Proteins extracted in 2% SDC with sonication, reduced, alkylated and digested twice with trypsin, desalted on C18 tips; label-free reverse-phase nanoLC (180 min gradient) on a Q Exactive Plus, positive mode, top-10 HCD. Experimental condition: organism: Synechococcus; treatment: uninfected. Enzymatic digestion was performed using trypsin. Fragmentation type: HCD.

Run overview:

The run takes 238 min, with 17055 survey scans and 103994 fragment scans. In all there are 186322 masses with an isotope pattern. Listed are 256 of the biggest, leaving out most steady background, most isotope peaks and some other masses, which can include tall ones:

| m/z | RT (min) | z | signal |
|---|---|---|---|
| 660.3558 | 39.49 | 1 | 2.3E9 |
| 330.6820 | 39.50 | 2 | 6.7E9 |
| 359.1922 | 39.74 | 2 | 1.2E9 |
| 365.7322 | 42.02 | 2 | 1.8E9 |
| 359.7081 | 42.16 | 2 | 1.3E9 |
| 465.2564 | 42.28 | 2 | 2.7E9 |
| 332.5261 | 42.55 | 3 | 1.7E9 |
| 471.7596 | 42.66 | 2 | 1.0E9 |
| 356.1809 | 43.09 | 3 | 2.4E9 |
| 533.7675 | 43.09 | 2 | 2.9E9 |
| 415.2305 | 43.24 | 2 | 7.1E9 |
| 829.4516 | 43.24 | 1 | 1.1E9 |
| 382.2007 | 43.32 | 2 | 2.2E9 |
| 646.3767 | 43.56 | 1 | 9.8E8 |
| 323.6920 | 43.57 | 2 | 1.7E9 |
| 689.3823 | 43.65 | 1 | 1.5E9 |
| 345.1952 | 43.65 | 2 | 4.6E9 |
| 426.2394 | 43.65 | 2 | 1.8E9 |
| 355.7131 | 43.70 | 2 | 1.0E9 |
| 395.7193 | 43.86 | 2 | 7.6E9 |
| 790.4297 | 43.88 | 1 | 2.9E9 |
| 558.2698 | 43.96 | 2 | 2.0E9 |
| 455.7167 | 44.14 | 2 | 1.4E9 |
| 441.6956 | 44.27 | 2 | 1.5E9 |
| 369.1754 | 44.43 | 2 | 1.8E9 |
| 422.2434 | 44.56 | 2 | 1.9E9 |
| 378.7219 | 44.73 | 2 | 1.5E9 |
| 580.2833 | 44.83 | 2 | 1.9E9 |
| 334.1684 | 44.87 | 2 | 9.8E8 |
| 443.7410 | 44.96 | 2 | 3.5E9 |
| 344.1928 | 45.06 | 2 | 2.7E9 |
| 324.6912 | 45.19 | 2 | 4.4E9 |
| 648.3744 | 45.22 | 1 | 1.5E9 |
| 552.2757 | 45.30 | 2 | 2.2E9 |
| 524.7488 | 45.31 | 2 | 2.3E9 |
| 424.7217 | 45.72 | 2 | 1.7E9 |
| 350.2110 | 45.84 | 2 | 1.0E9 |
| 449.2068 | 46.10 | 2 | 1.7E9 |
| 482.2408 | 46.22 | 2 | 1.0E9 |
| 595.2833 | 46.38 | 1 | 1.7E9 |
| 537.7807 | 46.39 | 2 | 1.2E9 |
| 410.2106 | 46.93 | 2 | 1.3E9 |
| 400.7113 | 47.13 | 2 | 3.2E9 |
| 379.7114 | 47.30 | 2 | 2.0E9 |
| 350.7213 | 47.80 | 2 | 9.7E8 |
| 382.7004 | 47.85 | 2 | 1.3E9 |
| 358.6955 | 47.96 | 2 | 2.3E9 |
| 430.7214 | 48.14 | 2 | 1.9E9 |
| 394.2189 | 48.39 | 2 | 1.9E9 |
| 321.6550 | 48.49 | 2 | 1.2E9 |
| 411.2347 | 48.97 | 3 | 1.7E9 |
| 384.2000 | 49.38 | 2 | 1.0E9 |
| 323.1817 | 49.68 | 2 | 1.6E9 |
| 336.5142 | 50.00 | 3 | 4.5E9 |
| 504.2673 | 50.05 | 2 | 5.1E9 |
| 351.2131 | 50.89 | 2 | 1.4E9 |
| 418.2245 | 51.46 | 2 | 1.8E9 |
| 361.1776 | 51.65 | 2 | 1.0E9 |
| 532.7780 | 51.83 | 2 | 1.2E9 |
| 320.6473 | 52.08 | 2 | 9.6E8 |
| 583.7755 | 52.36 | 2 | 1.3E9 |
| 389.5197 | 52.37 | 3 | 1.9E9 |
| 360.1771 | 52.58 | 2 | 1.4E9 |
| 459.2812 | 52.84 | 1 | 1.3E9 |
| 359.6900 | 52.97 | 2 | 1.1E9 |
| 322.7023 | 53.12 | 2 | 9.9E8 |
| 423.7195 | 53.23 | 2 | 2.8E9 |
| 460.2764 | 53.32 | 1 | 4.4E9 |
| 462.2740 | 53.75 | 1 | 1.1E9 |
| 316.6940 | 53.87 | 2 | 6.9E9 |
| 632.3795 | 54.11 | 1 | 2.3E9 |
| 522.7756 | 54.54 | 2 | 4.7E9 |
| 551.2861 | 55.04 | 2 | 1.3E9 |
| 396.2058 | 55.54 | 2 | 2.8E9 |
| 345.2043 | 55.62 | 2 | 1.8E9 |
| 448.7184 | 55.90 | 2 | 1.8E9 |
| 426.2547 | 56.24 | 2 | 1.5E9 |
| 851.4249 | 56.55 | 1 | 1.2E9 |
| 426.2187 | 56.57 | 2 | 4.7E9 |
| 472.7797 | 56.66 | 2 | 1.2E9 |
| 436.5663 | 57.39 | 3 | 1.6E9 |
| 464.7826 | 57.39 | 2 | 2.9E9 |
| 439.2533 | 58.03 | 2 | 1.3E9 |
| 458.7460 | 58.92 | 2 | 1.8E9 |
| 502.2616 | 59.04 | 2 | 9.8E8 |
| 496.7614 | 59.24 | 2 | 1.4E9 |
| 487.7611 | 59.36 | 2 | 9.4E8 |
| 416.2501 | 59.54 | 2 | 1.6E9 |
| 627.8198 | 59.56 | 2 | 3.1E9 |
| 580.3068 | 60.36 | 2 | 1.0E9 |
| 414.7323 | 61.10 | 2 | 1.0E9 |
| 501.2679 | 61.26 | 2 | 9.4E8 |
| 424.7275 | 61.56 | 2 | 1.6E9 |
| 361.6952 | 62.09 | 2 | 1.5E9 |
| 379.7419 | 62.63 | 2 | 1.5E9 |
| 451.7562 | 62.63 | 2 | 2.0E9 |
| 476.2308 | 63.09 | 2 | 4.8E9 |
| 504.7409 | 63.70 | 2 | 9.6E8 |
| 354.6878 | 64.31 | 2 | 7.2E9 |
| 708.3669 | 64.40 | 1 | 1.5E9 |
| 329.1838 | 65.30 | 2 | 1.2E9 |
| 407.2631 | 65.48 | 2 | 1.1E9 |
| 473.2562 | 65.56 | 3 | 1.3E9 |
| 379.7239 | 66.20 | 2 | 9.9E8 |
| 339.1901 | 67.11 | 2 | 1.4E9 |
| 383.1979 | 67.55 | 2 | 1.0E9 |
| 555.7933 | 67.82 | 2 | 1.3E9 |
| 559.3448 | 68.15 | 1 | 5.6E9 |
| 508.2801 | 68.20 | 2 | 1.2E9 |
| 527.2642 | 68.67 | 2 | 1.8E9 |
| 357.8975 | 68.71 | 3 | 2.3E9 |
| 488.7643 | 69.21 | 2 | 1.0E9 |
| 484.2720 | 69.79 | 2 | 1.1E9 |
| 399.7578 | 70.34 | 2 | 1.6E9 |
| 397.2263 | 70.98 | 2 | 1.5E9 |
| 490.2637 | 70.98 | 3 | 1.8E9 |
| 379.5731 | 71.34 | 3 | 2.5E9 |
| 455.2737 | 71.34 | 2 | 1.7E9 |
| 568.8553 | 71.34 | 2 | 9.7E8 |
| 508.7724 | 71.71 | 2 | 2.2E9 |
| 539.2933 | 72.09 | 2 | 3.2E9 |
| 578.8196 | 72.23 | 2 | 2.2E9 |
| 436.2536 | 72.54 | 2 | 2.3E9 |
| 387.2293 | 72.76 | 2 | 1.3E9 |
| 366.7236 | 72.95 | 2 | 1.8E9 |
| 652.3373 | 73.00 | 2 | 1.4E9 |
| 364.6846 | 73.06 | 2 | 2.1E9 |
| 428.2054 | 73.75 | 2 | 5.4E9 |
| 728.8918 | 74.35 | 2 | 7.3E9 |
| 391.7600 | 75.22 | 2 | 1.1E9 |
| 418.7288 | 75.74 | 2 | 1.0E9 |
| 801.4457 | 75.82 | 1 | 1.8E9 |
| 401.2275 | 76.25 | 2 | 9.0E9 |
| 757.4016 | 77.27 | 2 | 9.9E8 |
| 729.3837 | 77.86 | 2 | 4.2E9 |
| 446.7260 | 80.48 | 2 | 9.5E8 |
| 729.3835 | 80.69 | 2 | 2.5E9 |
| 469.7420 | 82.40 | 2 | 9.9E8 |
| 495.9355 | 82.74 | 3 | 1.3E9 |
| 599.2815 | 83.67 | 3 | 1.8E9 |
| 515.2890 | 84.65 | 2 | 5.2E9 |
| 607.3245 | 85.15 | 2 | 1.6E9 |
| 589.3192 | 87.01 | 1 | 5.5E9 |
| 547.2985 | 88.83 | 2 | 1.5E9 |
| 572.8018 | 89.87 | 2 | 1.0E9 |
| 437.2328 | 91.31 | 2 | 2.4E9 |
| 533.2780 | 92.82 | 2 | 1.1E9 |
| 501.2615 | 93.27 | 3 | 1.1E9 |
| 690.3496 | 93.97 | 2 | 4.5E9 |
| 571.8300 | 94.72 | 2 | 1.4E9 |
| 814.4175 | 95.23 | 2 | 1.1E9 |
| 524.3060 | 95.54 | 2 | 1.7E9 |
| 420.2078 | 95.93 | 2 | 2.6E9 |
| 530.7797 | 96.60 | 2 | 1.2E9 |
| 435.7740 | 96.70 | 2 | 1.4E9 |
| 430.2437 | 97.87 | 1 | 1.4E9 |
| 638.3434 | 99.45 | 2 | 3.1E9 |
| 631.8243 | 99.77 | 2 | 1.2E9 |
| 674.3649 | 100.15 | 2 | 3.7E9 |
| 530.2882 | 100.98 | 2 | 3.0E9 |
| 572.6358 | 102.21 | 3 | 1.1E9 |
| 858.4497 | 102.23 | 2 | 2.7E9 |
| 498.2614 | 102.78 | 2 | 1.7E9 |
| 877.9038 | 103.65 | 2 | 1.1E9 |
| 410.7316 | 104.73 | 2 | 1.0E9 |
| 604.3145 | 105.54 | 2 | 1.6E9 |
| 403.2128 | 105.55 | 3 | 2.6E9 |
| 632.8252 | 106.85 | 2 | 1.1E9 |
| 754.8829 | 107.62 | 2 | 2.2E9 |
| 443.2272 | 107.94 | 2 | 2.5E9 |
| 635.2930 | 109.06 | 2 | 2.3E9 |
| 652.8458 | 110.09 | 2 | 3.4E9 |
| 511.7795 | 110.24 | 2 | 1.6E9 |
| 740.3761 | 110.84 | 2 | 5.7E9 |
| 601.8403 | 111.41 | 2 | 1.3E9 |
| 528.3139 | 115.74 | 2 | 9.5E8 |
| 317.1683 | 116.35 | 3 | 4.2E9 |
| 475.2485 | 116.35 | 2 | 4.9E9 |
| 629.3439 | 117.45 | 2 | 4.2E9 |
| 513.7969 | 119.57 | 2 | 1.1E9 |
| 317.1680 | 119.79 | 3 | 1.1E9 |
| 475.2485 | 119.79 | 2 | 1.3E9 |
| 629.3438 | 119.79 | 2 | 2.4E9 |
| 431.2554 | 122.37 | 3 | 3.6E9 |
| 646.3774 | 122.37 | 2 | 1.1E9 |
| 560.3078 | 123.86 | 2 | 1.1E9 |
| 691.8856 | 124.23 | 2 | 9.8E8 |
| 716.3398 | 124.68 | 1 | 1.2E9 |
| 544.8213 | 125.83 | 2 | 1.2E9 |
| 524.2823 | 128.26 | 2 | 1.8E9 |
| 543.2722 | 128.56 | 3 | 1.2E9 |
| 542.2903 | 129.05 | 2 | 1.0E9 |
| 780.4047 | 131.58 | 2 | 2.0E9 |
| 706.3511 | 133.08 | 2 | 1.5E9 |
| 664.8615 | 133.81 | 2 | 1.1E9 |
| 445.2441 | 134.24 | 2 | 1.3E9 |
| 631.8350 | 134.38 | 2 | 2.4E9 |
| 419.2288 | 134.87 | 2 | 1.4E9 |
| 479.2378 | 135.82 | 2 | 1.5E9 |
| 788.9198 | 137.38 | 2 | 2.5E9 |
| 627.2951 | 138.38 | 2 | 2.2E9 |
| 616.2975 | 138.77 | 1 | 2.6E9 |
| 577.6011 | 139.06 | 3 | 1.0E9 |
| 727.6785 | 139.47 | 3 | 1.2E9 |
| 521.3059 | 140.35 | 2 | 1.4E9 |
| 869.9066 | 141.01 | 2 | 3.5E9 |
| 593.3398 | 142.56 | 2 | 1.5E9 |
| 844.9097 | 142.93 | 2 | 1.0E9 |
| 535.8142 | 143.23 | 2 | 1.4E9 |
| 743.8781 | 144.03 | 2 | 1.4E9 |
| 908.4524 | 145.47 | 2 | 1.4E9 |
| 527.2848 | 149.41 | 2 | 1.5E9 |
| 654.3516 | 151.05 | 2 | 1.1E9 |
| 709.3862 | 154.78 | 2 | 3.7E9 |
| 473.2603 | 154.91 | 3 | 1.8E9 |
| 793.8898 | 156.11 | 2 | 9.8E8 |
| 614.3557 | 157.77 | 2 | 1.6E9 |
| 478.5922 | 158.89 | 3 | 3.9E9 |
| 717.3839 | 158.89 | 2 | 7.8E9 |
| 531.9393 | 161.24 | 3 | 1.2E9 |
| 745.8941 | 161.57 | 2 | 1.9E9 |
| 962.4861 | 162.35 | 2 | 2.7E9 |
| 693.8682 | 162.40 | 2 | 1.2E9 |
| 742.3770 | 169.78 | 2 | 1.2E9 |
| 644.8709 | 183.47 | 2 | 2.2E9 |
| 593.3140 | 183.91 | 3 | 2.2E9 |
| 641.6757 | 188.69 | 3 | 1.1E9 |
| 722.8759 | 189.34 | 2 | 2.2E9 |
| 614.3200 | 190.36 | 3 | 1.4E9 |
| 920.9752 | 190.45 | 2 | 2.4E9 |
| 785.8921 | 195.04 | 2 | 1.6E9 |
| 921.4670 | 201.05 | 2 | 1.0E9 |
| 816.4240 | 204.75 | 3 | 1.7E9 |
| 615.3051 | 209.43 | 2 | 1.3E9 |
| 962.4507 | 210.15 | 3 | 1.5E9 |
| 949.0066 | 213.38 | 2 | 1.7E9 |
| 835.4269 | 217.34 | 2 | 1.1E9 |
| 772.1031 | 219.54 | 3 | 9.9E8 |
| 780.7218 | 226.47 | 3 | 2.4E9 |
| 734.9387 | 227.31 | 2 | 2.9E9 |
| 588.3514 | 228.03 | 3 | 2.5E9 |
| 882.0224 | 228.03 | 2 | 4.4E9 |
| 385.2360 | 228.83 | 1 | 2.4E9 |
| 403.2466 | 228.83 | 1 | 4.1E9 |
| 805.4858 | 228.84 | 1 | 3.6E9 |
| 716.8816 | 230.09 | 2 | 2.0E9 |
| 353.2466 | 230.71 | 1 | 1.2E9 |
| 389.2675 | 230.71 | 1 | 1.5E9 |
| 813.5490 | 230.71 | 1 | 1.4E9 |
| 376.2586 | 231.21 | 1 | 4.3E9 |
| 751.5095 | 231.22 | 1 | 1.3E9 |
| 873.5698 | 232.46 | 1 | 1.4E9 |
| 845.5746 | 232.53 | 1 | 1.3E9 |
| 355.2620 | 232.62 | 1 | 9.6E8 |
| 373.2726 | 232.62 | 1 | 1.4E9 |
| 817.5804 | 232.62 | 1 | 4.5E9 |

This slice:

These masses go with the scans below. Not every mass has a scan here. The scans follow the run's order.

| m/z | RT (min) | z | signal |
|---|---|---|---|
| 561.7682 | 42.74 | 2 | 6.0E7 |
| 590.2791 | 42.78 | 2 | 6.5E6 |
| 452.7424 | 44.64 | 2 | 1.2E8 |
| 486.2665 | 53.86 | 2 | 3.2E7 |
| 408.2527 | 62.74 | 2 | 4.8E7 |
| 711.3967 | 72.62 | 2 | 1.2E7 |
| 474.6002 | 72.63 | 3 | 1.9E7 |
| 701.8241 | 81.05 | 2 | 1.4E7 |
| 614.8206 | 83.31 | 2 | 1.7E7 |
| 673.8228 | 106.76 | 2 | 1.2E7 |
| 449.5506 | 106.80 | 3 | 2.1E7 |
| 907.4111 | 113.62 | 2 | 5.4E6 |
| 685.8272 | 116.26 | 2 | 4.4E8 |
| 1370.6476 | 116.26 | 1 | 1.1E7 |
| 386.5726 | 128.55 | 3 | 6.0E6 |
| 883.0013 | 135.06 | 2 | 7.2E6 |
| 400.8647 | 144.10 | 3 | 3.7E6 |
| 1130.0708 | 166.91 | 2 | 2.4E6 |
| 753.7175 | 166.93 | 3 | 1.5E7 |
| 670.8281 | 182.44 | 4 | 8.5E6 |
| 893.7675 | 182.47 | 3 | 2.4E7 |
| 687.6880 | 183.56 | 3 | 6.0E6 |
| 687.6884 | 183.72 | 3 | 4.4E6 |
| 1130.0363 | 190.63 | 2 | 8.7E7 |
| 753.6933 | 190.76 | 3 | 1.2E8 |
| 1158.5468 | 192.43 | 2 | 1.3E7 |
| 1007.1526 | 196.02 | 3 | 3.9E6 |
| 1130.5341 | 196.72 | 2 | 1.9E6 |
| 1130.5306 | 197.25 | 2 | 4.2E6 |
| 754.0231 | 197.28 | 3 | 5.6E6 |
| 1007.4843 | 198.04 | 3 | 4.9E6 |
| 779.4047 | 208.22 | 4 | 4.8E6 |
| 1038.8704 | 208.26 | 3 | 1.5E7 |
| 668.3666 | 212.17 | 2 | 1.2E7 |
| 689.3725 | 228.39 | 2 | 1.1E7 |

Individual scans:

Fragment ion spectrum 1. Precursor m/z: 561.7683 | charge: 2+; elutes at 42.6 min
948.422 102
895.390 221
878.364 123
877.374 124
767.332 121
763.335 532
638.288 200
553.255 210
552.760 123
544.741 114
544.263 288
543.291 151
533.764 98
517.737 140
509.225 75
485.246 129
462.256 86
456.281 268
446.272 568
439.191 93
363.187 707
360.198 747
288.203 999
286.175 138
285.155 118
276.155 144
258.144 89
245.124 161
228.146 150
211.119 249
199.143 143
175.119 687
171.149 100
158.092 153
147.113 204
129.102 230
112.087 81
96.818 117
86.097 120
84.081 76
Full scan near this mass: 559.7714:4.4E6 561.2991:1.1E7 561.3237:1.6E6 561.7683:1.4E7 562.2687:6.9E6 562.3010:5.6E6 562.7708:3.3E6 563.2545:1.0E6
Assignments: 175.119 y1; 360.198 y3; 638.288 y5; 767.332 y6; 895.390 y7; 228.146 b2; 485.246 b4; 763.335 b6; 877.374 b7; 439.191 b7^2+; 948.422 b8; 158.092 y1-17; 878.364 y7-17; 517.737 y8-17^2+; 211.119 b2-17; 552.760 p-18^2+; 553.255 p-17^2+; 112.087 immonium R-17
Rank 1: ARQEYDNAR
Confidence: near certain, 99%

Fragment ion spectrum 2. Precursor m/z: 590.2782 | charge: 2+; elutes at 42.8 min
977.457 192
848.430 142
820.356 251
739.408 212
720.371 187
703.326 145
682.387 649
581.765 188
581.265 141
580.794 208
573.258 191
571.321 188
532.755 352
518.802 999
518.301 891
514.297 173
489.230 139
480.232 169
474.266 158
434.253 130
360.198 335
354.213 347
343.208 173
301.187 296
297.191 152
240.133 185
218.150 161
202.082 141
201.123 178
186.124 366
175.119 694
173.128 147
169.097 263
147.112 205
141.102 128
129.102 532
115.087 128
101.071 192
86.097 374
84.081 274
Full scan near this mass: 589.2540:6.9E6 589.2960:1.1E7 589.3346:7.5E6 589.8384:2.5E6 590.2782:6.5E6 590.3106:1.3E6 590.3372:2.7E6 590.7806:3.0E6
Assignments: none
Rank 1: unidentified

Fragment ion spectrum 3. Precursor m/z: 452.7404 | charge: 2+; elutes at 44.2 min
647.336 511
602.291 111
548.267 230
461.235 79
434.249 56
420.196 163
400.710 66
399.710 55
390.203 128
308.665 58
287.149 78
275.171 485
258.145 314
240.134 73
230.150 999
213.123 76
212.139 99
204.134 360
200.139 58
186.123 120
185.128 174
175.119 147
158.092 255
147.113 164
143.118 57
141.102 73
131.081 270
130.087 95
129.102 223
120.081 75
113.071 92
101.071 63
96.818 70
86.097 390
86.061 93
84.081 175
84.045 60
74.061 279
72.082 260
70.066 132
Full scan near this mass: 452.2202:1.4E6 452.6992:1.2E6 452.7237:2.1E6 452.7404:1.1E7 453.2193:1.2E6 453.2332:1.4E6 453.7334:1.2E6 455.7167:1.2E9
Assignments: none
Rank 1: unassigned

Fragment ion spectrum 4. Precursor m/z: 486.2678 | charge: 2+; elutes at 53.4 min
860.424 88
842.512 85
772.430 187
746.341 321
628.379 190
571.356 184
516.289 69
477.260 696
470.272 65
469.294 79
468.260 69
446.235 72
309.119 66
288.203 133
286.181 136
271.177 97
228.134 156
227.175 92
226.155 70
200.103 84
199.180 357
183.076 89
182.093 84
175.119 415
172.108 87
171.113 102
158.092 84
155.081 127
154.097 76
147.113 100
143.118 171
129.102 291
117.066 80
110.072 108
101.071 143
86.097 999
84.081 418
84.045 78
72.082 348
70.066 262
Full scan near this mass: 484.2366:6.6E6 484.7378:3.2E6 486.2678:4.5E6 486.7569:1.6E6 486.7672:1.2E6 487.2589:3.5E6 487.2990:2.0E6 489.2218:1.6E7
Assignments: 175.119 y1; 288.203 y2; 571.356 y5; 286.181 y5^2+; 628.379 y6; 772.430 y8; 200.103 b2; 158.092 y1-17; 271.177 y2-17; 182.093 b2-18; 183.076 b2-17; 101.071 a1; 172.108 a2; 477.260 p-18^2+; 155.081 internal GP; 70.066 immonium P; 72.082 immonium V; 84.045 immonium Q-17; 86.097 immonium L/I
Rank 1: QAGSGPSVIR
Confidence: near certain, 99%

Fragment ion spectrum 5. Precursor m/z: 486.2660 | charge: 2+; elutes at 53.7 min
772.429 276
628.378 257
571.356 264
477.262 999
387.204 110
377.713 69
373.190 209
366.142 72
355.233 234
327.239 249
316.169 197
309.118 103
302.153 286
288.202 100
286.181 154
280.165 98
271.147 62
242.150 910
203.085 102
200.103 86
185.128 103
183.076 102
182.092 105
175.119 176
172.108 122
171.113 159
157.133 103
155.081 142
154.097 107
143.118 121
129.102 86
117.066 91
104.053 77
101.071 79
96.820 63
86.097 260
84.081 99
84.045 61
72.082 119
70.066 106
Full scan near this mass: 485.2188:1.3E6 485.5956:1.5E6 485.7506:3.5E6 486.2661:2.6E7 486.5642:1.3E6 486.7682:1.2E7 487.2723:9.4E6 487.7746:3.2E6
Same precursor as scan 4 and at about the same time. Shared peaks include scan 4's b2, y1, y2, y5, y5^2+, y6 and y8.
Assignments: 175.119 y1; 288.202 y2; 571.356 y5; 286.181 y5^2+; 628.378 y6; 772.429 y8; 200.103 b2; 377.713 y8-18^2+; 182.092 b2-18; 183.076 b2-17; 101.071 a1; 172.108 a2; 477.262 p-18^2+; 155.081 internal GP; 70.066 immonium P; 72.082 immonium V; 84.045 immonium Q-17; 86.097 immonium L/I
Rank 1: QAGSGPSVIR
Confidence: near certain, 99%

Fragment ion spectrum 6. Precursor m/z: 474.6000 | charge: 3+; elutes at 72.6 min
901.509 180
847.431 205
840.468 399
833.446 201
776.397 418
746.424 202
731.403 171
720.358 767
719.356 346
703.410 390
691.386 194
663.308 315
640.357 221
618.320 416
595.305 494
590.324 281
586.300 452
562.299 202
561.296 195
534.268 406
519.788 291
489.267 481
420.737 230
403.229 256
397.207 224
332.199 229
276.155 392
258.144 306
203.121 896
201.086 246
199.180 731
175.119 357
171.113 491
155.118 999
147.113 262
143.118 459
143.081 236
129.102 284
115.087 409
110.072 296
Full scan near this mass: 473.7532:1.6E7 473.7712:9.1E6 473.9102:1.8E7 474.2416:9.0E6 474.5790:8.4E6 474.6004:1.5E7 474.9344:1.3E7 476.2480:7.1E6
Assignments: 147.113 y1; 403.229 y4; 618.320 y6; 731.403 y7; 901.509 y9; 519.788 y10^2+; 640.357 y12^2+; 143.081 b2; 691.386 b7; 129.102 y1-18; 258.144 y2-17; 115.087 a2; 110.072 immonium H
Rank 1: AALQHGLLSQGAQK
Confidence: near certain, 99%

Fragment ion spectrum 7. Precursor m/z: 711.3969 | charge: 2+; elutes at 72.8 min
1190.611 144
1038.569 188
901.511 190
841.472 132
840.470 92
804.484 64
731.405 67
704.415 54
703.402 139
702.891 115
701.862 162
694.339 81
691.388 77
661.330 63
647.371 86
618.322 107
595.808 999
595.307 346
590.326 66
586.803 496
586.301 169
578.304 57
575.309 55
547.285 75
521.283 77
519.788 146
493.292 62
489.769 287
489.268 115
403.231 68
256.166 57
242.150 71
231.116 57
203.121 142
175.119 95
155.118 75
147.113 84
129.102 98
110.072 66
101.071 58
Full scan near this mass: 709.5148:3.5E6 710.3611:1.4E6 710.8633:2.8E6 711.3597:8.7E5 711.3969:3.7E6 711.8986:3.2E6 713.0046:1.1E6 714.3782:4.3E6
The same neutral mass as scan 6, at another charge and at about the same time. Recurring here: that scan's b7, y1, y4, y6, y7, y9 and y10^2+.
Assignments: 147.113 y1; 403.231 y4; 618.322 y6; 731.405 y7; 901.511 y9; 1038.569 y10; 519.788 y10^2+; 256.166 b3; 521.283 b5; 578.304 b6; 691.388 b7; 129.102 y1-18; 575.309 y11-17^2+; 493.292 a5; 101.071 immonium Q; 110.072 immonium H
Rank 1: AALQHGLLSQGAQK
Confidence: near certain, 99%

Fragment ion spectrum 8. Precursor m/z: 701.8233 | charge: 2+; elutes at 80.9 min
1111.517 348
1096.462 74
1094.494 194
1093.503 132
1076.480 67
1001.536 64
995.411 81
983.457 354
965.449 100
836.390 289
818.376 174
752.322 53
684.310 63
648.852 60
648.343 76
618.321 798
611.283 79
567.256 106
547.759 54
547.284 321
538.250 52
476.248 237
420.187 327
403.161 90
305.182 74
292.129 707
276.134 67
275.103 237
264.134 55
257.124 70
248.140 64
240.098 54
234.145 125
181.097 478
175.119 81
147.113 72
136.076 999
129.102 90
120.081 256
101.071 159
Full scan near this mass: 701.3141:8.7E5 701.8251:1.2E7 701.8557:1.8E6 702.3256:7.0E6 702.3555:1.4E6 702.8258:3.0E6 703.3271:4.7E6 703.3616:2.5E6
Assignments: 147.113 y1; 234.145 y2; 305.182 y3; 476.248 y5; 547.284 y6; 618.321 y7; 836.390 y8; 983.457 y9; 1111.517 y10; 292.129 b2; 420.187 b3; 567.256 b4; 129.102 y1-18; 818.376 y8-18; 965.449 y9-18; 1093.503 y10-18; 1094.494 y10-17; 611.283 y11-18^2+; 275.103 b2-17; 403.161 b3-17; 264.134 a2; 248.140 internal QF-28; 257.124 internal QQ; 276.134 internal QF; 101.071 immonium Q; 120.081 immonium F; 136.076 immonium Y
Rank 1: YQQFW(diox)AAGNASK
Confidence: very likely, 90%

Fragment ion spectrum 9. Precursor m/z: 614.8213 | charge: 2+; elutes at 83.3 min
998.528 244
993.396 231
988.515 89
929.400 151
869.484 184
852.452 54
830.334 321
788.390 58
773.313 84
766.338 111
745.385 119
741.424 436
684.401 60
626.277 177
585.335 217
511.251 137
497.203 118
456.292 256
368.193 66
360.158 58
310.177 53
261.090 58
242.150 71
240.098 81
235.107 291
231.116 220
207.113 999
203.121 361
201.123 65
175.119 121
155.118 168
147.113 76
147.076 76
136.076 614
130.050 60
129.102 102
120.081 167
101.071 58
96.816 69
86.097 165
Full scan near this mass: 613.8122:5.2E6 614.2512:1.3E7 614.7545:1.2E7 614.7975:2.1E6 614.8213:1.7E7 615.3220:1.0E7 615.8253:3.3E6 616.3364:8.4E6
Assignments: 175.119 y1; 456.292 y4; 585.335 y5; 684.401 y6; 741.424 y7; 869.484 y8; 998.528 y9; 231.116 b2; 360.158 b3; 852.452 y8-17; 203.121 a2; 86.097 immonium L/I; 101.071 immonium Q
Rank 1: VMEQGVEPIAR
Confidence: near certain, 99%

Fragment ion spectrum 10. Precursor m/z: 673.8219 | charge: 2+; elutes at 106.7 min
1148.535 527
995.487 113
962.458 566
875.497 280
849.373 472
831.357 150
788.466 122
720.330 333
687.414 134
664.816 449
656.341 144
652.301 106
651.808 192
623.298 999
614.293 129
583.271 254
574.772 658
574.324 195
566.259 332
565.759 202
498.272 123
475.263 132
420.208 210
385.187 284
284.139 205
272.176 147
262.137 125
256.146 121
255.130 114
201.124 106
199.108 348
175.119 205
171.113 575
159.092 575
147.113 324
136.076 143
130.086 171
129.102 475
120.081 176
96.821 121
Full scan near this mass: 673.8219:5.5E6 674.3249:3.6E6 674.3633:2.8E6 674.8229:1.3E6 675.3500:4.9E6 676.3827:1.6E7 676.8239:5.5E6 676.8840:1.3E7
Assignments: 147.113 y1; 262.137 y2; 420.208 y4; 583.271 y5; 720.330 y6; 849.373 y7; 962.458 y8; 1148.535 y9; 574.772 y9^2+; 623.298 y10^2+; 199.108 b2; 385.187 b3; 498.272 b4; 129.102 y1-18; 130.086 y1-17; 831.357 y7-18; 566.259 y9-17^2+; 614.293 y10-18^2+; 171.113 a2; 664.816 p-18^2+; 256.146 internal PW-28; 284.139 internal PW; 136.076 immonium Y; 159.092 immonium W
Rank 1: TPWLEHYGTDK
Confidence: near certain, 99%

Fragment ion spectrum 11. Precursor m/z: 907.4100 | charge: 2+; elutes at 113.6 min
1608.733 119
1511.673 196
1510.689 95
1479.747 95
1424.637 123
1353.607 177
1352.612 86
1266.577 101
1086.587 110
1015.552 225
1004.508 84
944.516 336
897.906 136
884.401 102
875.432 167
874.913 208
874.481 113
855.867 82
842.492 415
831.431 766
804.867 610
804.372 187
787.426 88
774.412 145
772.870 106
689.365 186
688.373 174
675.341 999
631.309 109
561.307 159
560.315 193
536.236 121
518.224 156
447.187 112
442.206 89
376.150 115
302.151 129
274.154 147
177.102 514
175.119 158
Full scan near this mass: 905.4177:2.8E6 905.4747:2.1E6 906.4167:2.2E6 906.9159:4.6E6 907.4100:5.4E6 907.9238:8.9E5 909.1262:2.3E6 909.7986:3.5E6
Assignments: none
Rank 1: no reliable match

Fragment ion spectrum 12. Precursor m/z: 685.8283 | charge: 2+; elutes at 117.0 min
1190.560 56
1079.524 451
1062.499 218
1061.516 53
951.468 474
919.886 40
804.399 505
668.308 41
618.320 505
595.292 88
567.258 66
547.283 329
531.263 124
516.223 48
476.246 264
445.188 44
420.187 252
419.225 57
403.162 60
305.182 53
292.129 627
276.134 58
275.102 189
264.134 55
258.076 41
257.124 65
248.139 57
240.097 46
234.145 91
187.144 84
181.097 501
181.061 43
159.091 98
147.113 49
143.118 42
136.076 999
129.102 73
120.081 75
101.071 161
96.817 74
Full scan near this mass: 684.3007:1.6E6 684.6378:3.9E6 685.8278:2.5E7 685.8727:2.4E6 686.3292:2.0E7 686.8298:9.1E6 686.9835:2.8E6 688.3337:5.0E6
Relative to scan 8, this peptide measures about 31.99 Da lighter. Recurring here: scan 8's b3, b4, y1, y2, y3, y5, y6 and y7. Shifted by that mass: scan 8's y8 to 804.399, y9 to 951.468, y10 to 1079.524.
Assignments: 147.113 y1; 234.145 y2; 305.182 y3; 419.225 y4; 476.246 y5; 547.283 y6; 618.320 y7; 804.399 y8; 951.468 y9; 1079.524 y10; 292.129 b2; 420.187 b3; 567.258 b4; 129.102 y1-18; 1061.516 y10-18; 1062.499 y10-17; 531.263 y10-18^2+; 1190.560 y11-17; 595.292 y11-18^2+; 275.102 b2-17; 403.162 b3-17; 264.134 a2; 248.139 internal QF-28; 257.124 internal QQ; 276.134 internal QF; 101.071 immonium Q; 120.081 immonium F; 136.076 immonium Y; 159.091 immonium W
Rank 1: YQQFWAAGNASK
Confidence: near certain, 99%

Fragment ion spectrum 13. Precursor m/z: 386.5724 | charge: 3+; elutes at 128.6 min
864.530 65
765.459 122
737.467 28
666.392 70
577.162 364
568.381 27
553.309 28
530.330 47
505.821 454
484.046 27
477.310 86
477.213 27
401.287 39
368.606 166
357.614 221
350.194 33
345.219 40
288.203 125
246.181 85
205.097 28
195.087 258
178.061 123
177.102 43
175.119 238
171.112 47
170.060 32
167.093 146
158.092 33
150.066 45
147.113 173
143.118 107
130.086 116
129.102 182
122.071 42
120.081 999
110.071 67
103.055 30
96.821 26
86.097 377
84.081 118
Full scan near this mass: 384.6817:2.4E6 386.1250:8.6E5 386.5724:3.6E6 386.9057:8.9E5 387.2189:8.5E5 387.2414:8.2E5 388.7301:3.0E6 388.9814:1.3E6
Assignments: 147.113 y1; 246.181 y2; 477.310 y8^2+; 505.821 y9^2+; 205.097 b2; 129.102 y1-18; 130.086 y1-17; 177.102 a2; 143.118 internal GI-28; 171.112 internal GI; 84.081 immonium K-17; 86.097 immonium L/I; 120.081 immonium F
Rank 1: FGIRPELVVK
Confidence: likely, 75%

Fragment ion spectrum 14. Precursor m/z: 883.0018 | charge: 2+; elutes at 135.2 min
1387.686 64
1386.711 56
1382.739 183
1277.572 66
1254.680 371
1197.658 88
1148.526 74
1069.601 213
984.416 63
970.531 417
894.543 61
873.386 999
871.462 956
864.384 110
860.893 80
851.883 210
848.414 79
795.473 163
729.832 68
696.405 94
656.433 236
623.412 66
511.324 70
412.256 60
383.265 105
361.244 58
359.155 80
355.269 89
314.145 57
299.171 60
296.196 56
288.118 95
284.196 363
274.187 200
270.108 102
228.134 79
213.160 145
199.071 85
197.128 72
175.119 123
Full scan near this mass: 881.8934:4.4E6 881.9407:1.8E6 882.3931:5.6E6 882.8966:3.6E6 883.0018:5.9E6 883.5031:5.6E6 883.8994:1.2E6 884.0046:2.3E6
Assignments: 175.119 y1; 274.187 y2; 871.462 y8; 970.531 y9; 1069.601 y10; 1197.658 y11; 1254.680 y12; 1382.739 y13; 213.160 b2; 284.196 b3; 383.265 b4; 511.324 b5; 696.405 b7; 795.473 b8; 894.543 b9; 355.269 a4; 197.128 internal VP; 228.134 internal VQ; 296.196 internal VVP; 299.171 internal AVQ; 314.145 internal QGQ; 412.256 internal LAVQ
Rank 1: VLAVQGQVVPATNVDVR
Confidence: near certain, 99%

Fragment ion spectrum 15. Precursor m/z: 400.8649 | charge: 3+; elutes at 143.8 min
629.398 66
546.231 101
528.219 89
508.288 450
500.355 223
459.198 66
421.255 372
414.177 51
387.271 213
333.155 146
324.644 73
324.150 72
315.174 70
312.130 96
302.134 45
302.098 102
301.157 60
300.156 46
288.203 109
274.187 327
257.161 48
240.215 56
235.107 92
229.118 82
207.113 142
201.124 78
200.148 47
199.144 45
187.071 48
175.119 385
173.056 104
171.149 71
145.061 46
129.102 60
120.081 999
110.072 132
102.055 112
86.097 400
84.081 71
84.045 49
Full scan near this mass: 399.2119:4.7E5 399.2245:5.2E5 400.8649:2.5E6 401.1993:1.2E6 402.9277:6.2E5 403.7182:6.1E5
Assignments: 175.119 y1; 274.187 y2; 421.255 y3; 508.288 y4; 312.130 b3; 459.198 b4; 546.231 b5; 257.161 y2-17; 528.219 b5-18; 207.113 internal FS-28; 235.107 internal FS; 110.072 immonium H; 120.081 immonium F
Rank 1: SSHFSFSFVR
Confidence: near certain, 99%

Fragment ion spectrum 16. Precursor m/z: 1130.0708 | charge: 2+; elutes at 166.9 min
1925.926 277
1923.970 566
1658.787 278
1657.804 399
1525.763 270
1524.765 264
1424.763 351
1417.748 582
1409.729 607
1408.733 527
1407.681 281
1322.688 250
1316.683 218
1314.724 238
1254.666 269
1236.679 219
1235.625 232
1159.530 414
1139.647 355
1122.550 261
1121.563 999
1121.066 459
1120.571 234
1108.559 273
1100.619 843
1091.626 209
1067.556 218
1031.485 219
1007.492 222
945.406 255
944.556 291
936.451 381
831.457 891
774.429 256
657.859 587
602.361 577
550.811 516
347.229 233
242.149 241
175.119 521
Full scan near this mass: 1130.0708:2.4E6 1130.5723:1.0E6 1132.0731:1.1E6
Assignments: 175.119 y1; 602.361 y5; 1100.619 y10; 550.811 y10^2+; 1314.724 y12; 657.859 y12^2+; 1159.530 b11; 936.451 y17-17^2+; 1121.066 p-18^2+; 1121.563 p-17^2+
Rank 1: ISAVC(cam)GELDVDGLRGDIVTNR
Confidence: toss-up, 60%

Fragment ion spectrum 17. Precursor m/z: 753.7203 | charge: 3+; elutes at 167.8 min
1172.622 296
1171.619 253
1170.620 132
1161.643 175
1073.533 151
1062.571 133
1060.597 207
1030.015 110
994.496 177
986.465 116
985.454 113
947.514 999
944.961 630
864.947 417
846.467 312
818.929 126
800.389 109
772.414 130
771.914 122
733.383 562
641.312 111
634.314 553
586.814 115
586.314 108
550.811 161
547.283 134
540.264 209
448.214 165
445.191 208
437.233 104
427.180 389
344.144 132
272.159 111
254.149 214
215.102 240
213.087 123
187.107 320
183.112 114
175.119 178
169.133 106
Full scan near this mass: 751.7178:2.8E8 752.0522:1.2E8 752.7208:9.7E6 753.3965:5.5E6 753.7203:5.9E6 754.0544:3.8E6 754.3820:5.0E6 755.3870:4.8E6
Assignments: 175.119 y1; 550.811 y10^2+; 771.914 y14^2+; 864.947 y16^2+; 944.961 y17^2+; 994.496 y18^2+; 1030.015 y19^2+; 1073.533 y20^2+; 272.159 b3; 183.112 b2-18; 254.149 b3-18; 772.414 y14^2+ 13C
Rank 1: ISAVC(cam)GELDVDGLRGDIVTNR
Confidence: very likely, 90%

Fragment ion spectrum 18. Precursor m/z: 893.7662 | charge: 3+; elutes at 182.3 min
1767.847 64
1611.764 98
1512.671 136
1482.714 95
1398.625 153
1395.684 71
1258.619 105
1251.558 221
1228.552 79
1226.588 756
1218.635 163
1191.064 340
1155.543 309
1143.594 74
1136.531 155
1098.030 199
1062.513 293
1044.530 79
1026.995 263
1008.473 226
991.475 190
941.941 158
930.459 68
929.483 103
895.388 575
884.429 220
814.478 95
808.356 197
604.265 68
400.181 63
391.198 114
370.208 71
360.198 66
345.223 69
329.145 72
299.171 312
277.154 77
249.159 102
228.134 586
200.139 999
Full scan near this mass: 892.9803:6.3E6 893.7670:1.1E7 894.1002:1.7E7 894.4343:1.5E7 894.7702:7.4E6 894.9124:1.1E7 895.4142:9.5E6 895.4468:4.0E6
Assignments: 345.223 y3; 814.478 y7; 1044.530 y9; 1143.594 y10; 1258.619 y11; 1395.684 y12; 1482.714 y13; 1611.764 y14; 1767.847 y16; 884.429 y16^2+; 941.941 y17^2+; 991.475 y18^2+; 1026.995 y19^2+; 1062.513 y20^2+; 1098.030 y21^2+; 1155.543 y22^2+; 1191.064 y23^2+; 1226.588 y24^2+; 228.134 b2; 299.171 b3; 370.208 b4; 200.139 a2; 329.145 internal AADA
Rank 1: NIAADAAAVDGVESHDVDDLQEVVAR
Confidence: near certain, 99%

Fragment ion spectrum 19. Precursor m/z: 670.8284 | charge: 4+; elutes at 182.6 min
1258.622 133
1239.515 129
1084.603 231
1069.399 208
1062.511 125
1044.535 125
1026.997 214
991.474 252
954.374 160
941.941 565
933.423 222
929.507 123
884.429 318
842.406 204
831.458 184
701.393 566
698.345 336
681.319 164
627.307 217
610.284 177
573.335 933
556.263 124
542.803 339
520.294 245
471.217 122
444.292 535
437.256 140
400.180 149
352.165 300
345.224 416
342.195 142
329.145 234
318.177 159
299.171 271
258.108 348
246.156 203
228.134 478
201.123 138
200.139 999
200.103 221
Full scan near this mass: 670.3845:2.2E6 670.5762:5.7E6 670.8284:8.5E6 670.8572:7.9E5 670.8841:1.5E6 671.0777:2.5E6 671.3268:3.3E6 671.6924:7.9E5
Assignments: 246.156 y2; 345.224 y3; 444.292 y4; 573.335 y5; 701.393 y6; 929.507 y8; 1044.535 y9; 1258.622 y11; 884.429 y16^2+; 941.941 y17^2+; 991.474 y18^2+; 1026.997 y19^2+; 1062.511 y20^2+; 228.134 b2; 299.171 b3; 627.307 b7; 698.345 b8; 342.195 y6-18^2+; 610.284 b7-17; 681.319 b8-17; 200.139 a2; 258.108 internal QE; 329.145 internal AADA
Rank 1: NIAADAAAVDGVESHDVDDLQEVVAR as its M+1 isotope
Confidence: near certain, 99%

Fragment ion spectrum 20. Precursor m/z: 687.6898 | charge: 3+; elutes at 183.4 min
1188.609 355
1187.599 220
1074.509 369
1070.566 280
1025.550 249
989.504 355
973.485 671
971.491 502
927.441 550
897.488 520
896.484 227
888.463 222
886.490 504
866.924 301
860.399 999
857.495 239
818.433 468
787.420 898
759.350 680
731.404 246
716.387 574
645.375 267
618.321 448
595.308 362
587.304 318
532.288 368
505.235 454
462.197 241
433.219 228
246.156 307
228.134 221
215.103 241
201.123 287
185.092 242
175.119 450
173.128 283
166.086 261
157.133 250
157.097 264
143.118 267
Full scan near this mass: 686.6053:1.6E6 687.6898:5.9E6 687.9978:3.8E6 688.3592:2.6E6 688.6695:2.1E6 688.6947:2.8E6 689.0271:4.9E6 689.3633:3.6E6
Assignments: 175.119 y1; 587.304 y5; 759.350 y7; 860.399 y8; 973.485 y9; 433.219 b4; 532.288 b5; 645.375 b6; 888.463 b9; 989.504 b10; 971.491 b10-18; 1070.566 b11-18; 866.924 b18-17^2+
Rank 1: (pyro)-QAHLVLADGTVLTGDAFGHR
Confidence: near certain, 99%

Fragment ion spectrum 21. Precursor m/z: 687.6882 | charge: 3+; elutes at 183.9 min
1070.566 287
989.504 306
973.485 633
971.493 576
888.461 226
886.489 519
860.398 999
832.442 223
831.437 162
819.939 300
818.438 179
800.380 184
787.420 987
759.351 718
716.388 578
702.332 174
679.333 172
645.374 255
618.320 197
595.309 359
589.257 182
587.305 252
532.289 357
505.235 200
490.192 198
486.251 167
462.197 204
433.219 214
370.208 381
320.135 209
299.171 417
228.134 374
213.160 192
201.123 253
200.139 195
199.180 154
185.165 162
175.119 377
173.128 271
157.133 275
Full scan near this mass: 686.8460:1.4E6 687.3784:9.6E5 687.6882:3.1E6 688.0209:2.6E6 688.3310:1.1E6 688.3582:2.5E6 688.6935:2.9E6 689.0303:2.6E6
Same precursor as scan 20. Shared peaks include scan 20's b6, b9, b10, y1, y5, y7, y8 and y9.
Assignments: 175.119 y1; 587.305 y5; 702.332 y6; 759.351 y7; 860.398 y8; 973.485 y9; 320.135 b3; 433.219 b4; 532.289 b5; 645.374 b6; 831.437 b8; 888.461 b9; 989.504 b10; 971.493 b10-18; 486.251 b10-18^2+; 1070.566 b11-18; 173.128 internal TV-28; 185.165 internal LV-28; 201.123 internal TV; 213.160 internal LV
Rank 1: (pyro)-QAHLVLADGTVLTGDAFGHR
Confidence: near certain, 99%

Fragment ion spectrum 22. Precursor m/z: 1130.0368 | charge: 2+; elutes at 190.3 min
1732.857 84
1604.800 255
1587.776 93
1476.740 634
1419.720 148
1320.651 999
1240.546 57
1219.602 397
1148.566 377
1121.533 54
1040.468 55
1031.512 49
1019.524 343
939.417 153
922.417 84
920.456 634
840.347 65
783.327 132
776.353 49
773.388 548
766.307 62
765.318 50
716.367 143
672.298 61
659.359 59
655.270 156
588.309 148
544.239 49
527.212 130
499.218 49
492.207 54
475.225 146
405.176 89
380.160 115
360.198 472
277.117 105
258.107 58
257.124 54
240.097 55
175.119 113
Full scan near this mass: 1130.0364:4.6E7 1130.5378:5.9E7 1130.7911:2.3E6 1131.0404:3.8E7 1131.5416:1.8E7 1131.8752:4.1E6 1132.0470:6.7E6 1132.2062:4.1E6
Assignments: 175.119 y1; 360.198 y3; 475.225 y4; 588.309 y5; 716.367 y7; 773.388 y8; 920.456 y9; 1019.524 y10; 1148.566 y11; 1219.602 y12; 1320.651 y13; 1419.720 y14; 1476.740 y15; 1604.800 y16; 1732.857 y17; 527.212 b4; 655.270 b5; 783.327 b6; 840.347 b7; 939.417 b8; 1040.468 b9; 1240.546 b11; 1587.776 y16-17; 380.160 b3-18; 765.318 b6-18; 766.307 b6-17; 499.218 a4; 240.097 internal EQ-18; 257.124 internal QQ; 258.107 internal EQ; 277.117 internal FE; 405.176 internal FEQ; 492.207 internal SFEQ
Rank 1: YSFEQQGVTAEVFGGALDGQR
Confidence: near certain, 99%

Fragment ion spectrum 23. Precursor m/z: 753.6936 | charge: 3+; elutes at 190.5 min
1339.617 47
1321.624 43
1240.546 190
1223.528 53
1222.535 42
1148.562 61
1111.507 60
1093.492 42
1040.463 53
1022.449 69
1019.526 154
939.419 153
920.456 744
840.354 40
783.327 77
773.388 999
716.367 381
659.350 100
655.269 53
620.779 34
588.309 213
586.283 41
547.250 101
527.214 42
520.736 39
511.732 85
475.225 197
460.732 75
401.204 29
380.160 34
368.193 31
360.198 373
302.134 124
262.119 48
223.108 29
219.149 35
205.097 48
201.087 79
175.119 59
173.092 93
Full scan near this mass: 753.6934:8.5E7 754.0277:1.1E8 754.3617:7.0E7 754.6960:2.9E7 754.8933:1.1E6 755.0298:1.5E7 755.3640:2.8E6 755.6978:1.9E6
The same neutral mass as scan 22, in a different charge state and at about the same time. Recurring here: that scan's y3, y4, y5, y7, y8, y9, y10 and y11.
Assignments: 175.119 y1; 360.198 y3; 475.225 y4; 588.309 y5; 659.350 y6; 716.367 y7; 773.388 y8; 920.456 y9; 460.732 y9^2+; 1019.526 y10; 1148.562 y11; 527.214 b4; 655.269 b5; 783.327 b6; 840.354 b7; 939.419 b8; 1040.463 b9; 1111.507 b10; 1240.546 b11; 1339.617 b12; 380.160 b3-18; 1022.449 b9-18; 1093.492 b10-18; 1222.535 b11-18; 1223.528 b11-17; 223.108 a2; 173.092 internal TA; 201.087 internal AE; 205.097 internal FG; 262.119 internal FGG; 302.134 internal TAE; 401.204 internal VTAE
Rank 1: YSFEQQGVTAEVFGGALDGQR
Confidence: near certain, 99%

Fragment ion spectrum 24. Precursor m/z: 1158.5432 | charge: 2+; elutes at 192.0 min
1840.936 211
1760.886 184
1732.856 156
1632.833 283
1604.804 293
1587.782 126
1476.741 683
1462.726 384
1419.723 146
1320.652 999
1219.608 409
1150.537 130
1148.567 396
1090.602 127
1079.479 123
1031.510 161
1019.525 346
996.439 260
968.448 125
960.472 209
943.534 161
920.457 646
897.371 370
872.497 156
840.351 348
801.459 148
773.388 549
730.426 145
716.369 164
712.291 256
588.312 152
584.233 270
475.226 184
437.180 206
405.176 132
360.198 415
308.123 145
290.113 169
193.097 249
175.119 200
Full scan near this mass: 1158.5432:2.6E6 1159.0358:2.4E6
Compared with scan 22, the neutral mass is about 57.01 Da heavier. The peaks in common include that scan's y10, y11, y12, y13, y14, y15, y16 and y17. Moved by the same mass: that scan's b4 to 584.233, b5 to 712.291, b6 to 840.351, b7 to 897.371, b8 to 996.439.
Assignments: 175.119 y1; 360.198 y3; 475.226 y4; 588.312 y5; 716.369 y7; 773.388 y8; 920.457 y9; 1019.525 y10; 1148.567 y11; 1219.608 y12; 1320.652 y13; 1419.723 y14; 1476.741 y15; 1604.804 y16; 1732.856 y17; 308.123 b2; 584.233 b4; 712.291 b5; 840.351 b6; 897.371 b7; 996.439 b8; 1587.782 y16-17; 290.113 b2-18; 437.180 b3-18; 1079.479 b9-18; 193.097 a1; 968.448 a8; 405.176 internal FEQ
Rank 1: (cam)-YSFEQQGVTAEVFGGALDGQR
Confidence: likely, 70%

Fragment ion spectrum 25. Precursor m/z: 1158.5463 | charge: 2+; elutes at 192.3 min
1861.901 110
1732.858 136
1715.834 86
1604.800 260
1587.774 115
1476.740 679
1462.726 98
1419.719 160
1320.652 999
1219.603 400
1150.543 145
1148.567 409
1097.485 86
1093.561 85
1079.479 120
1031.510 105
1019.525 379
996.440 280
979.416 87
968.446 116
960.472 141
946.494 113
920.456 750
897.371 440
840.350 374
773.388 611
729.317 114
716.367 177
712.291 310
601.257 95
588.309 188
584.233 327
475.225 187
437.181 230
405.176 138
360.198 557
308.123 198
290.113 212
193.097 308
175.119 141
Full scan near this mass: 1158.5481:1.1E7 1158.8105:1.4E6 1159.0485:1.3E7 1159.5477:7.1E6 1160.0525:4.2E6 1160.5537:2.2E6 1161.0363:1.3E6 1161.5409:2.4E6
Against scan 22, this peptide measures about 57.02 Da heavier. Shared peaks include that scan's y10, y11, y12, y13, y14, y15, y16 and y17. Moved by the same mass: that scan's b4 to 584.233, b5 to 712.291, b6 to 840.350, b7 to 897.371, b8 to 996.440.
Assignments: 175.119 y1; 360.198 y3; 475.225 y4; 588.309 y5; 716.367 y7; 773.388 y8; 920.456 y9; 1019.525 y10; 1148.567 y11; 1219.603 y12; 1320.652 y13; 1419.719 y14; 1476.740 y15; 1604.800 y16; 1732.858 y17; 1861.901 y18; 308.123 b2; 584.233 b4; 712.291 b5; 840.350 b6; 897.371 b7; 996.440 b8; 1097.485 b9; 1587.774 y16-17; 1715.834 y17-17; 290.113 b2-18; 437.181 b3-18; 979.416 b8-17; 1079.479 b9-18; 193.097 a1; 968.446 a8; 405.176 internal FEQ
Rank 1: (cam)-YSFEQQGVTAEVFGGALDGQR
Confidence: likely, 70%

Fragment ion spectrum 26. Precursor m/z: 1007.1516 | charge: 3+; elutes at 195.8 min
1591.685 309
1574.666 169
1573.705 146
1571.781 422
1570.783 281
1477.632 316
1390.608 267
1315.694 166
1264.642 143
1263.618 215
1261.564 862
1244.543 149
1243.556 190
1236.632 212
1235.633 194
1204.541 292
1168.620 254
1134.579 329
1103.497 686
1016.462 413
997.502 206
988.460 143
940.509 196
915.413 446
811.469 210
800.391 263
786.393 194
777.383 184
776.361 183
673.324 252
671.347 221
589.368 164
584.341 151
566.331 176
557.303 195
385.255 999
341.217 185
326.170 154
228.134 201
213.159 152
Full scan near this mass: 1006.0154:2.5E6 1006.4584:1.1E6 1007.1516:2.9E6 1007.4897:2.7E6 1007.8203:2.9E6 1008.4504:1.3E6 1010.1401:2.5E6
Assignments: 385.255 y3; 557.303 y5; 671.347 y6; 800.391 y7; 915.413 y8; 1016.462 y9; 1103.497 y10; 1204.541 y11; 1261.564 y12; 1390.608 y13; 1477.632 y14; 1591.685 y15; 213.159 b2; 341.217 b3; 584.341 b6; 811.469 b9; 940.509 b10; 1168.620 b12; 1315.694 b13; 1243.556 y12-18; 1244.543 y12-17; 1574.666 y15-17; 566.331 b6-18; 228.134 internal VQ; 326.170 internal DPI
Rank 1: LVQGSVAGVEVEFLNSEGTSTDENGDPIR
Confidence: near certain, 99%

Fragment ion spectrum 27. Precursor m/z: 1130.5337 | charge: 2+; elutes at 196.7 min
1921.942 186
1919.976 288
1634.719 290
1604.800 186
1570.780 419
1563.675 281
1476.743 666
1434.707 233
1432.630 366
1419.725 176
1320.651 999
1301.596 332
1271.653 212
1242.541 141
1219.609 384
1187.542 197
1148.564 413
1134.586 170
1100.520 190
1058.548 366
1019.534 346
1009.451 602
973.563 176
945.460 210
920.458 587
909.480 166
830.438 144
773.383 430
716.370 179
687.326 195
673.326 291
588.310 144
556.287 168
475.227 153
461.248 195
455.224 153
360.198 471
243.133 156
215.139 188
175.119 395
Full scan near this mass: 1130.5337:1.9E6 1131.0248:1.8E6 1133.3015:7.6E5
Assignments: 175.119 y1; 360.198 y3; 475.227 y4; 588.310 y5; 716.370 y7; 773.383 y8; 920.458 y9; 1019.534 y10; 1148.564 y11; 1219.609 y12; 1320.651 y13; 1419.725 y14; 1476.743 y15; 1604.800 y16
Rank 1: YSFEQQGVTAEVFGGALDGQR as its M+1 isotope
Confidence: likely, 80%
Alternatives: YSFEQ(deam)QGVTAEVFGGALDGQR (long shot, 10%)
The extra dalton could be deamidation or an isotope peak.

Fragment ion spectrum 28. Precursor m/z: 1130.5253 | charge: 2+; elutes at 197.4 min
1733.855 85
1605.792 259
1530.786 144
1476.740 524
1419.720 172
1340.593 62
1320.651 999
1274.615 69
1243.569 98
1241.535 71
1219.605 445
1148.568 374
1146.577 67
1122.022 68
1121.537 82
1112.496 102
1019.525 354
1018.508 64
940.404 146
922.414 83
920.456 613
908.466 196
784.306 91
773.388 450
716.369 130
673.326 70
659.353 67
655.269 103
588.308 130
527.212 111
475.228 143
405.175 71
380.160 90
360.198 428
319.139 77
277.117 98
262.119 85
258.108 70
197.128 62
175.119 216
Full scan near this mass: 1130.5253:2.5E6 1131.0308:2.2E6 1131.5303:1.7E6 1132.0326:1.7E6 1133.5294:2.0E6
Against scan 22, the neutral mass is about 0.98 Da heavier. Recurring here: scan 22's y8, y9, y10, y11, y12, y13, y14 and y15. Moved by the same mass: scan 22's b6 to 784.306, b8 to 940.404, b11 to 1241.535, y16 to 1605.792, y17 to 1733.855.
Assignments: 175.119 y1; 360.198 y3; 475.228 y4; 588.308 y5; 716.369 y7; 773.388 y8; 920.456 y9; 1019.525 y10; 1148.568 y11; 1219.605 y12; 1320.651 y13; 1419.720 y14; 1476.740 y15; 1605.792 y16; 1733.855 y17; 527.212 b4; 655.269 b5; 784.306 b6; 940.404 b8; 1112.496 b10; 1241.535 b11; 1340.593 b12; 380.160 b3-18; 1122.022 p-17^2+; 258.108 internal EQ; 262.119 internal FGG; 277.117 internal FE; 405.175 internal FEQ
Rank 1: YSFEQQ(deam)GVTAEVFGGALDGQR
Confidence: near certain, 99%

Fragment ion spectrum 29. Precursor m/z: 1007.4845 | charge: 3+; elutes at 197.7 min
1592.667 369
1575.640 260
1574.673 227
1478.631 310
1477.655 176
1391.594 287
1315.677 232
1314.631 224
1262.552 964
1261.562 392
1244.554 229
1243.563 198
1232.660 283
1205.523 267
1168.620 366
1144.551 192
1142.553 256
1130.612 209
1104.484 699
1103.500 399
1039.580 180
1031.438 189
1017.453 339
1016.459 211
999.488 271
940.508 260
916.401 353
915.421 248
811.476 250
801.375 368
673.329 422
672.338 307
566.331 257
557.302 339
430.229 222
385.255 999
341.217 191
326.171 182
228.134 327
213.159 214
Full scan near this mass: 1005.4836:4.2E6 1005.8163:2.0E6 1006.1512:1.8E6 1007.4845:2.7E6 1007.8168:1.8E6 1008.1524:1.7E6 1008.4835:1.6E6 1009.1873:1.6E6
Relative to scan 26, this peptide measures about 1.00 Da heavier. Recurring here: scan 26's b2, b3, b9, b10, b12, b13, y3 and y5. Moved by the same mass: that scan's y6 to 672.338, y7 to 801.375, y8 to 916.401, y9 to 1017.453, y10 to 1104.484.
Assignments: 385.255 y3; 557.302 y5; 672.338 y6; 801.375 y7; 916.401 y8; 1017.453 y9; 1104.484 y10; 1205.523 y11; 1262.552 y12; 1391.594 y13; 1478.631 y14; 1592.667 y15; 213.159 b2; 341.217 b3; 811.476 b9; 940.508 b10; 1039.580 b11; 1168.620 b12; 1315.677 b13; 1244.554 y12-18; 1574.673 y15-18; 1575.640 y15-17; 566.331 b6-18; 228.134 internal VQ; 326.171 internal DPI
Rank 1: LVQGSVAGVEVEFLNSEGTSTDEN(deam)GDPIR
Confidence: near certain, 99%

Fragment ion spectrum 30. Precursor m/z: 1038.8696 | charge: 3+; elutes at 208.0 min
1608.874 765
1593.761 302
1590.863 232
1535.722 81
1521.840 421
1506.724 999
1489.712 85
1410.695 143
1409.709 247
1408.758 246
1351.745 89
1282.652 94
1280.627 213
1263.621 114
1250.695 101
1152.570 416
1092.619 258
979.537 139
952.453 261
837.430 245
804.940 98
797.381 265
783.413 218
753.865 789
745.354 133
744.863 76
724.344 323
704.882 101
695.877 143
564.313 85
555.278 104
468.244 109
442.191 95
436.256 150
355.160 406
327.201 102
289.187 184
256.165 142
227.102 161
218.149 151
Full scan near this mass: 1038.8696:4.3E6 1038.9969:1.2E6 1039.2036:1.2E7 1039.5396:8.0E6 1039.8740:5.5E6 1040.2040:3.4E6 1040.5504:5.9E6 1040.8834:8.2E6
Assignments: 218.149 y2; 289.187 y3; 436.256 y4; 564.313 y5; 724.344 y6; 837.430 y7; 952.453 y8; 1152.570 y10; 1280.627 y11; 1506.724 y13; 753.865 y13^2+; 1593.761 y14; 797.381 y14^2+; 256.165 b3; 327.201 b4; 783.413 b8; 979.537 b10; 1092.619 b11; 1250.695 b13; 1351.745 b14; 1408.758 b15; 704.882 b15^2+; 1521.840 b16; 1608.874 b17; 804.940 b17^2+; 744.863 y13-18^2+; 745.354 y13-17^2+; 695.877 b15-18^2+; 1590.863 b17-18; 227.102 internal PE; 355.160 internal PEQ; 442.191 internal SPEQ; 468.244 internal PEQL; 555.278 internal PEQLS
Rank 1: AAIAYGVHPVIGTTGLSPEQLSDLC(cam)QFAAK
Confidence: near certain, 99%

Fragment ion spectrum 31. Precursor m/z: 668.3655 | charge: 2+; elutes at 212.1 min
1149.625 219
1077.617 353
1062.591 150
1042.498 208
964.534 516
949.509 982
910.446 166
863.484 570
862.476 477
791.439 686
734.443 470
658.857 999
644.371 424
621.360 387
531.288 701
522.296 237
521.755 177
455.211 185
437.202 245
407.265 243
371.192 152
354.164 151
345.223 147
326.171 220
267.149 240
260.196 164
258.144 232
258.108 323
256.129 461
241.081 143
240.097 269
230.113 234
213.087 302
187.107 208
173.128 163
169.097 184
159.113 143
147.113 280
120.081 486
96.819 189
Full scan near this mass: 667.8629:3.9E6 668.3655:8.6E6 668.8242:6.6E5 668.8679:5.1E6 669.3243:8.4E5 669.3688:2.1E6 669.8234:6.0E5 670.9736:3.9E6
Assignments: 345.223 y3; 531.288 y5; 644.371 y6; 791.439 y7; 949.509 y9; 1062.591 y10; 1149.625 y11; 187.107 b2; 169.097 b2-18; 256.129 b3-18; 159.113 a2; 120.081 immonium F
Rank 1: VSSLSAFLGEIGR
Confidence: near certain, 99%
Further peaks fit a co-eluting peptide: QELTEIVDFLK, 2+, precursor 667.86. Ions: 147.113 y1; 258.108 b2; 260.196 y2; 371.192 b3; 407.265 y3; 621.360 y5; 734.443 y6; 863.484 y7; 964.534 y8; 1077.617 y9

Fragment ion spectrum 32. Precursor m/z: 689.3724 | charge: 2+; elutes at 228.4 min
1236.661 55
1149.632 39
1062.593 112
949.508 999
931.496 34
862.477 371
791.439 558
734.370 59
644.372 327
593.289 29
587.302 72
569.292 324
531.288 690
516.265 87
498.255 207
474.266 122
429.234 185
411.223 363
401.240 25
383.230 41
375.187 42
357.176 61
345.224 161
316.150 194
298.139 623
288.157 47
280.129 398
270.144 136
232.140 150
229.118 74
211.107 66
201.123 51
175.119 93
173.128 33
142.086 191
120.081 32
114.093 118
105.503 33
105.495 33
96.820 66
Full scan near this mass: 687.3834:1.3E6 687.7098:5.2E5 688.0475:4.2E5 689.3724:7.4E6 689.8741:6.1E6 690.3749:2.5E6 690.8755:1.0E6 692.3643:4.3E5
Compared with scan 31, the neutral mass is about 42.01 Da heavier. The peaks in common include that scan's y3, y5, y6, y7, y9, y10 and y11. Shifted by that mass: scan 31's b2 to 229.118.
Assignments: 175.119 y1; 232.140 y2; 345.224 y3; 474.266 y4; 531.288 y5; 644.372 y6; 791.439 y7; 862.477 y8; 949.508 y9; 1062.593 y10; 1149.632 y11; 1236.661 y12; 142.086 b1; 229.118 b2; 316.150 b3; 429.234 b4; 516.265 b5; 587.302 b6; 734.370 b7; 931.496 y9-18; 211.107 b2-18; 298.139 b3-18; 411.223 b4-18; 498.255 b5-18; 569.292 b6-18; 114.093 a1; 201.123 a2; 288.157 a3; 401.240 a4; 357.176 internal GEIG; 375.187 internal SSLS; 120.081 immonium F
Rank 1: (ac)-VSSLSAFLGEIGR
Confidence: near certain, 99%

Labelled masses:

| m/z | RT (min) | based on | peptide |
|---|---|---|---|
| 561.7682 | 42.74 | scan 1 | ARQEYDNAR |
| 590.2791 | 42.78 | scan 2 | unknown |
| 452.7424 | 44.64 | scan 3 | unknown |
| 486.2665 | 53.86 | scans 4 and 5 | QAGSGPSVIR |
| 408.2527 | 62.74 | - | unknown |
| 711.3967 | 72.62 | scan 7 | AALQHGLLSQGAQK |
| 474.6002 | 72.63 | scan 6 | AALQHGLLSQGAQK |
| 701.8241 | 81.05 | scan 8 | YQQFW(diox)AAGNASK |
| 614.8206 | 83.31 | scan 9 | VMEQGVEPIAR |
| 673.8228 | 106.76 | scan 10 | TPWLEHYGTDK |
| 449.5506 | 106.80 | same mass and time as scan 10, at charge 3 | TPWLEHYGTDK |
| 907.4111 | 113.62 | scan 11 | unknown |
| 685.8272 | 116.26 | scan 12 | YQQFWAAGNASK |
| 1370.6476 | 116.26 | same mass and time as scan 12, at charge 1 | YQQFWAAGNASK |
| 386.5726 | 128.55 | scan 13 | FGIRPELVVK (uncertain) |
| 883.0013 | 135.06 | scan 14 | VLAVQGQVVPATNVDVR |
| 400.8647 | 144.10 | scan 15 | SSHFSFSFVR |
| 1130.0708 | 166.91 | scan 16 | ISAVC(cam)GELDVDGLRGDIVTNR (uncertain) |
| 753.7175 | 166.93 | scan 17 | ISAVC(cam)GELDVDGLRGDIVTNR |
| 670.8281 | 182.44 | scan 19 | NIAADAAAVDGVESHDVDDLQEVVAR as its M+1 isotope |
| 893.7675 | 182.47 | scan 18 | NIAADAAAVDGVESHDVDDLQEVVAR |
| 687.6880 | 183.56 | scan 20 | (pyro)-QAHLVLADGTVLTGDAFGHR |
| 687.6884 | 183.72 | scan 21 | (pyro)-QAHLVLADGTVLTGDAFGHR |
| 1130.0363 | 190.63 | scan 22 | YSFEQQGVTAEVFGGALDGQR |
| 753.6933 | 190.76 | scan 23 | YSFEQQGVTAEVFGGALDGQR |
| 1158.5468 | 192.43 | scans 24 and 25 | (cam)-YSFEQQGVTAEVFGGALDGQR (uncertain) |
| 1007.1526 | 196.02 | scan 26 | LVQGSVAGVEVEFLNSEGTSTDENGDPIR |
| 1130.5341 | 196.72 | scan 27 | YSFEQQGVTAEVFGGALDGQR as its M+1 isotope (uncertain) |
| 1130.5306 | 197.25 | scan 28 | YSFEQQ(deam)GVTAEVFGGALDGQR |
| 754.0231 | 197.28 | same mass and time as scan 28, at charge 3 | YSFEQQ(deam)GVTAEVFGGALDGQR |
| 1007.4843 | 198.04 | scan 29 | LVQGSVAGVEVEFLNSEGTSTDEN(deam)GDPIR |
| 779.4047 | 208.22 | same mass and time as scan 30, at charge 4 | AAIAYGVHPVIGTTGLSPEQLSDLC(cam)QFAAK |
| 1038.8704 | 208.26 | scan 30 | AAIAYGVHPVIGTTGLSPEQLSDLC(cam)QFAAK |
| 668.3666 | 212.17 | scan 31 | VSSLSAFLGEIGR |
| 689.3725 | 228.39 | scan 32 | (ac)-VSSLSAFLGEIGR |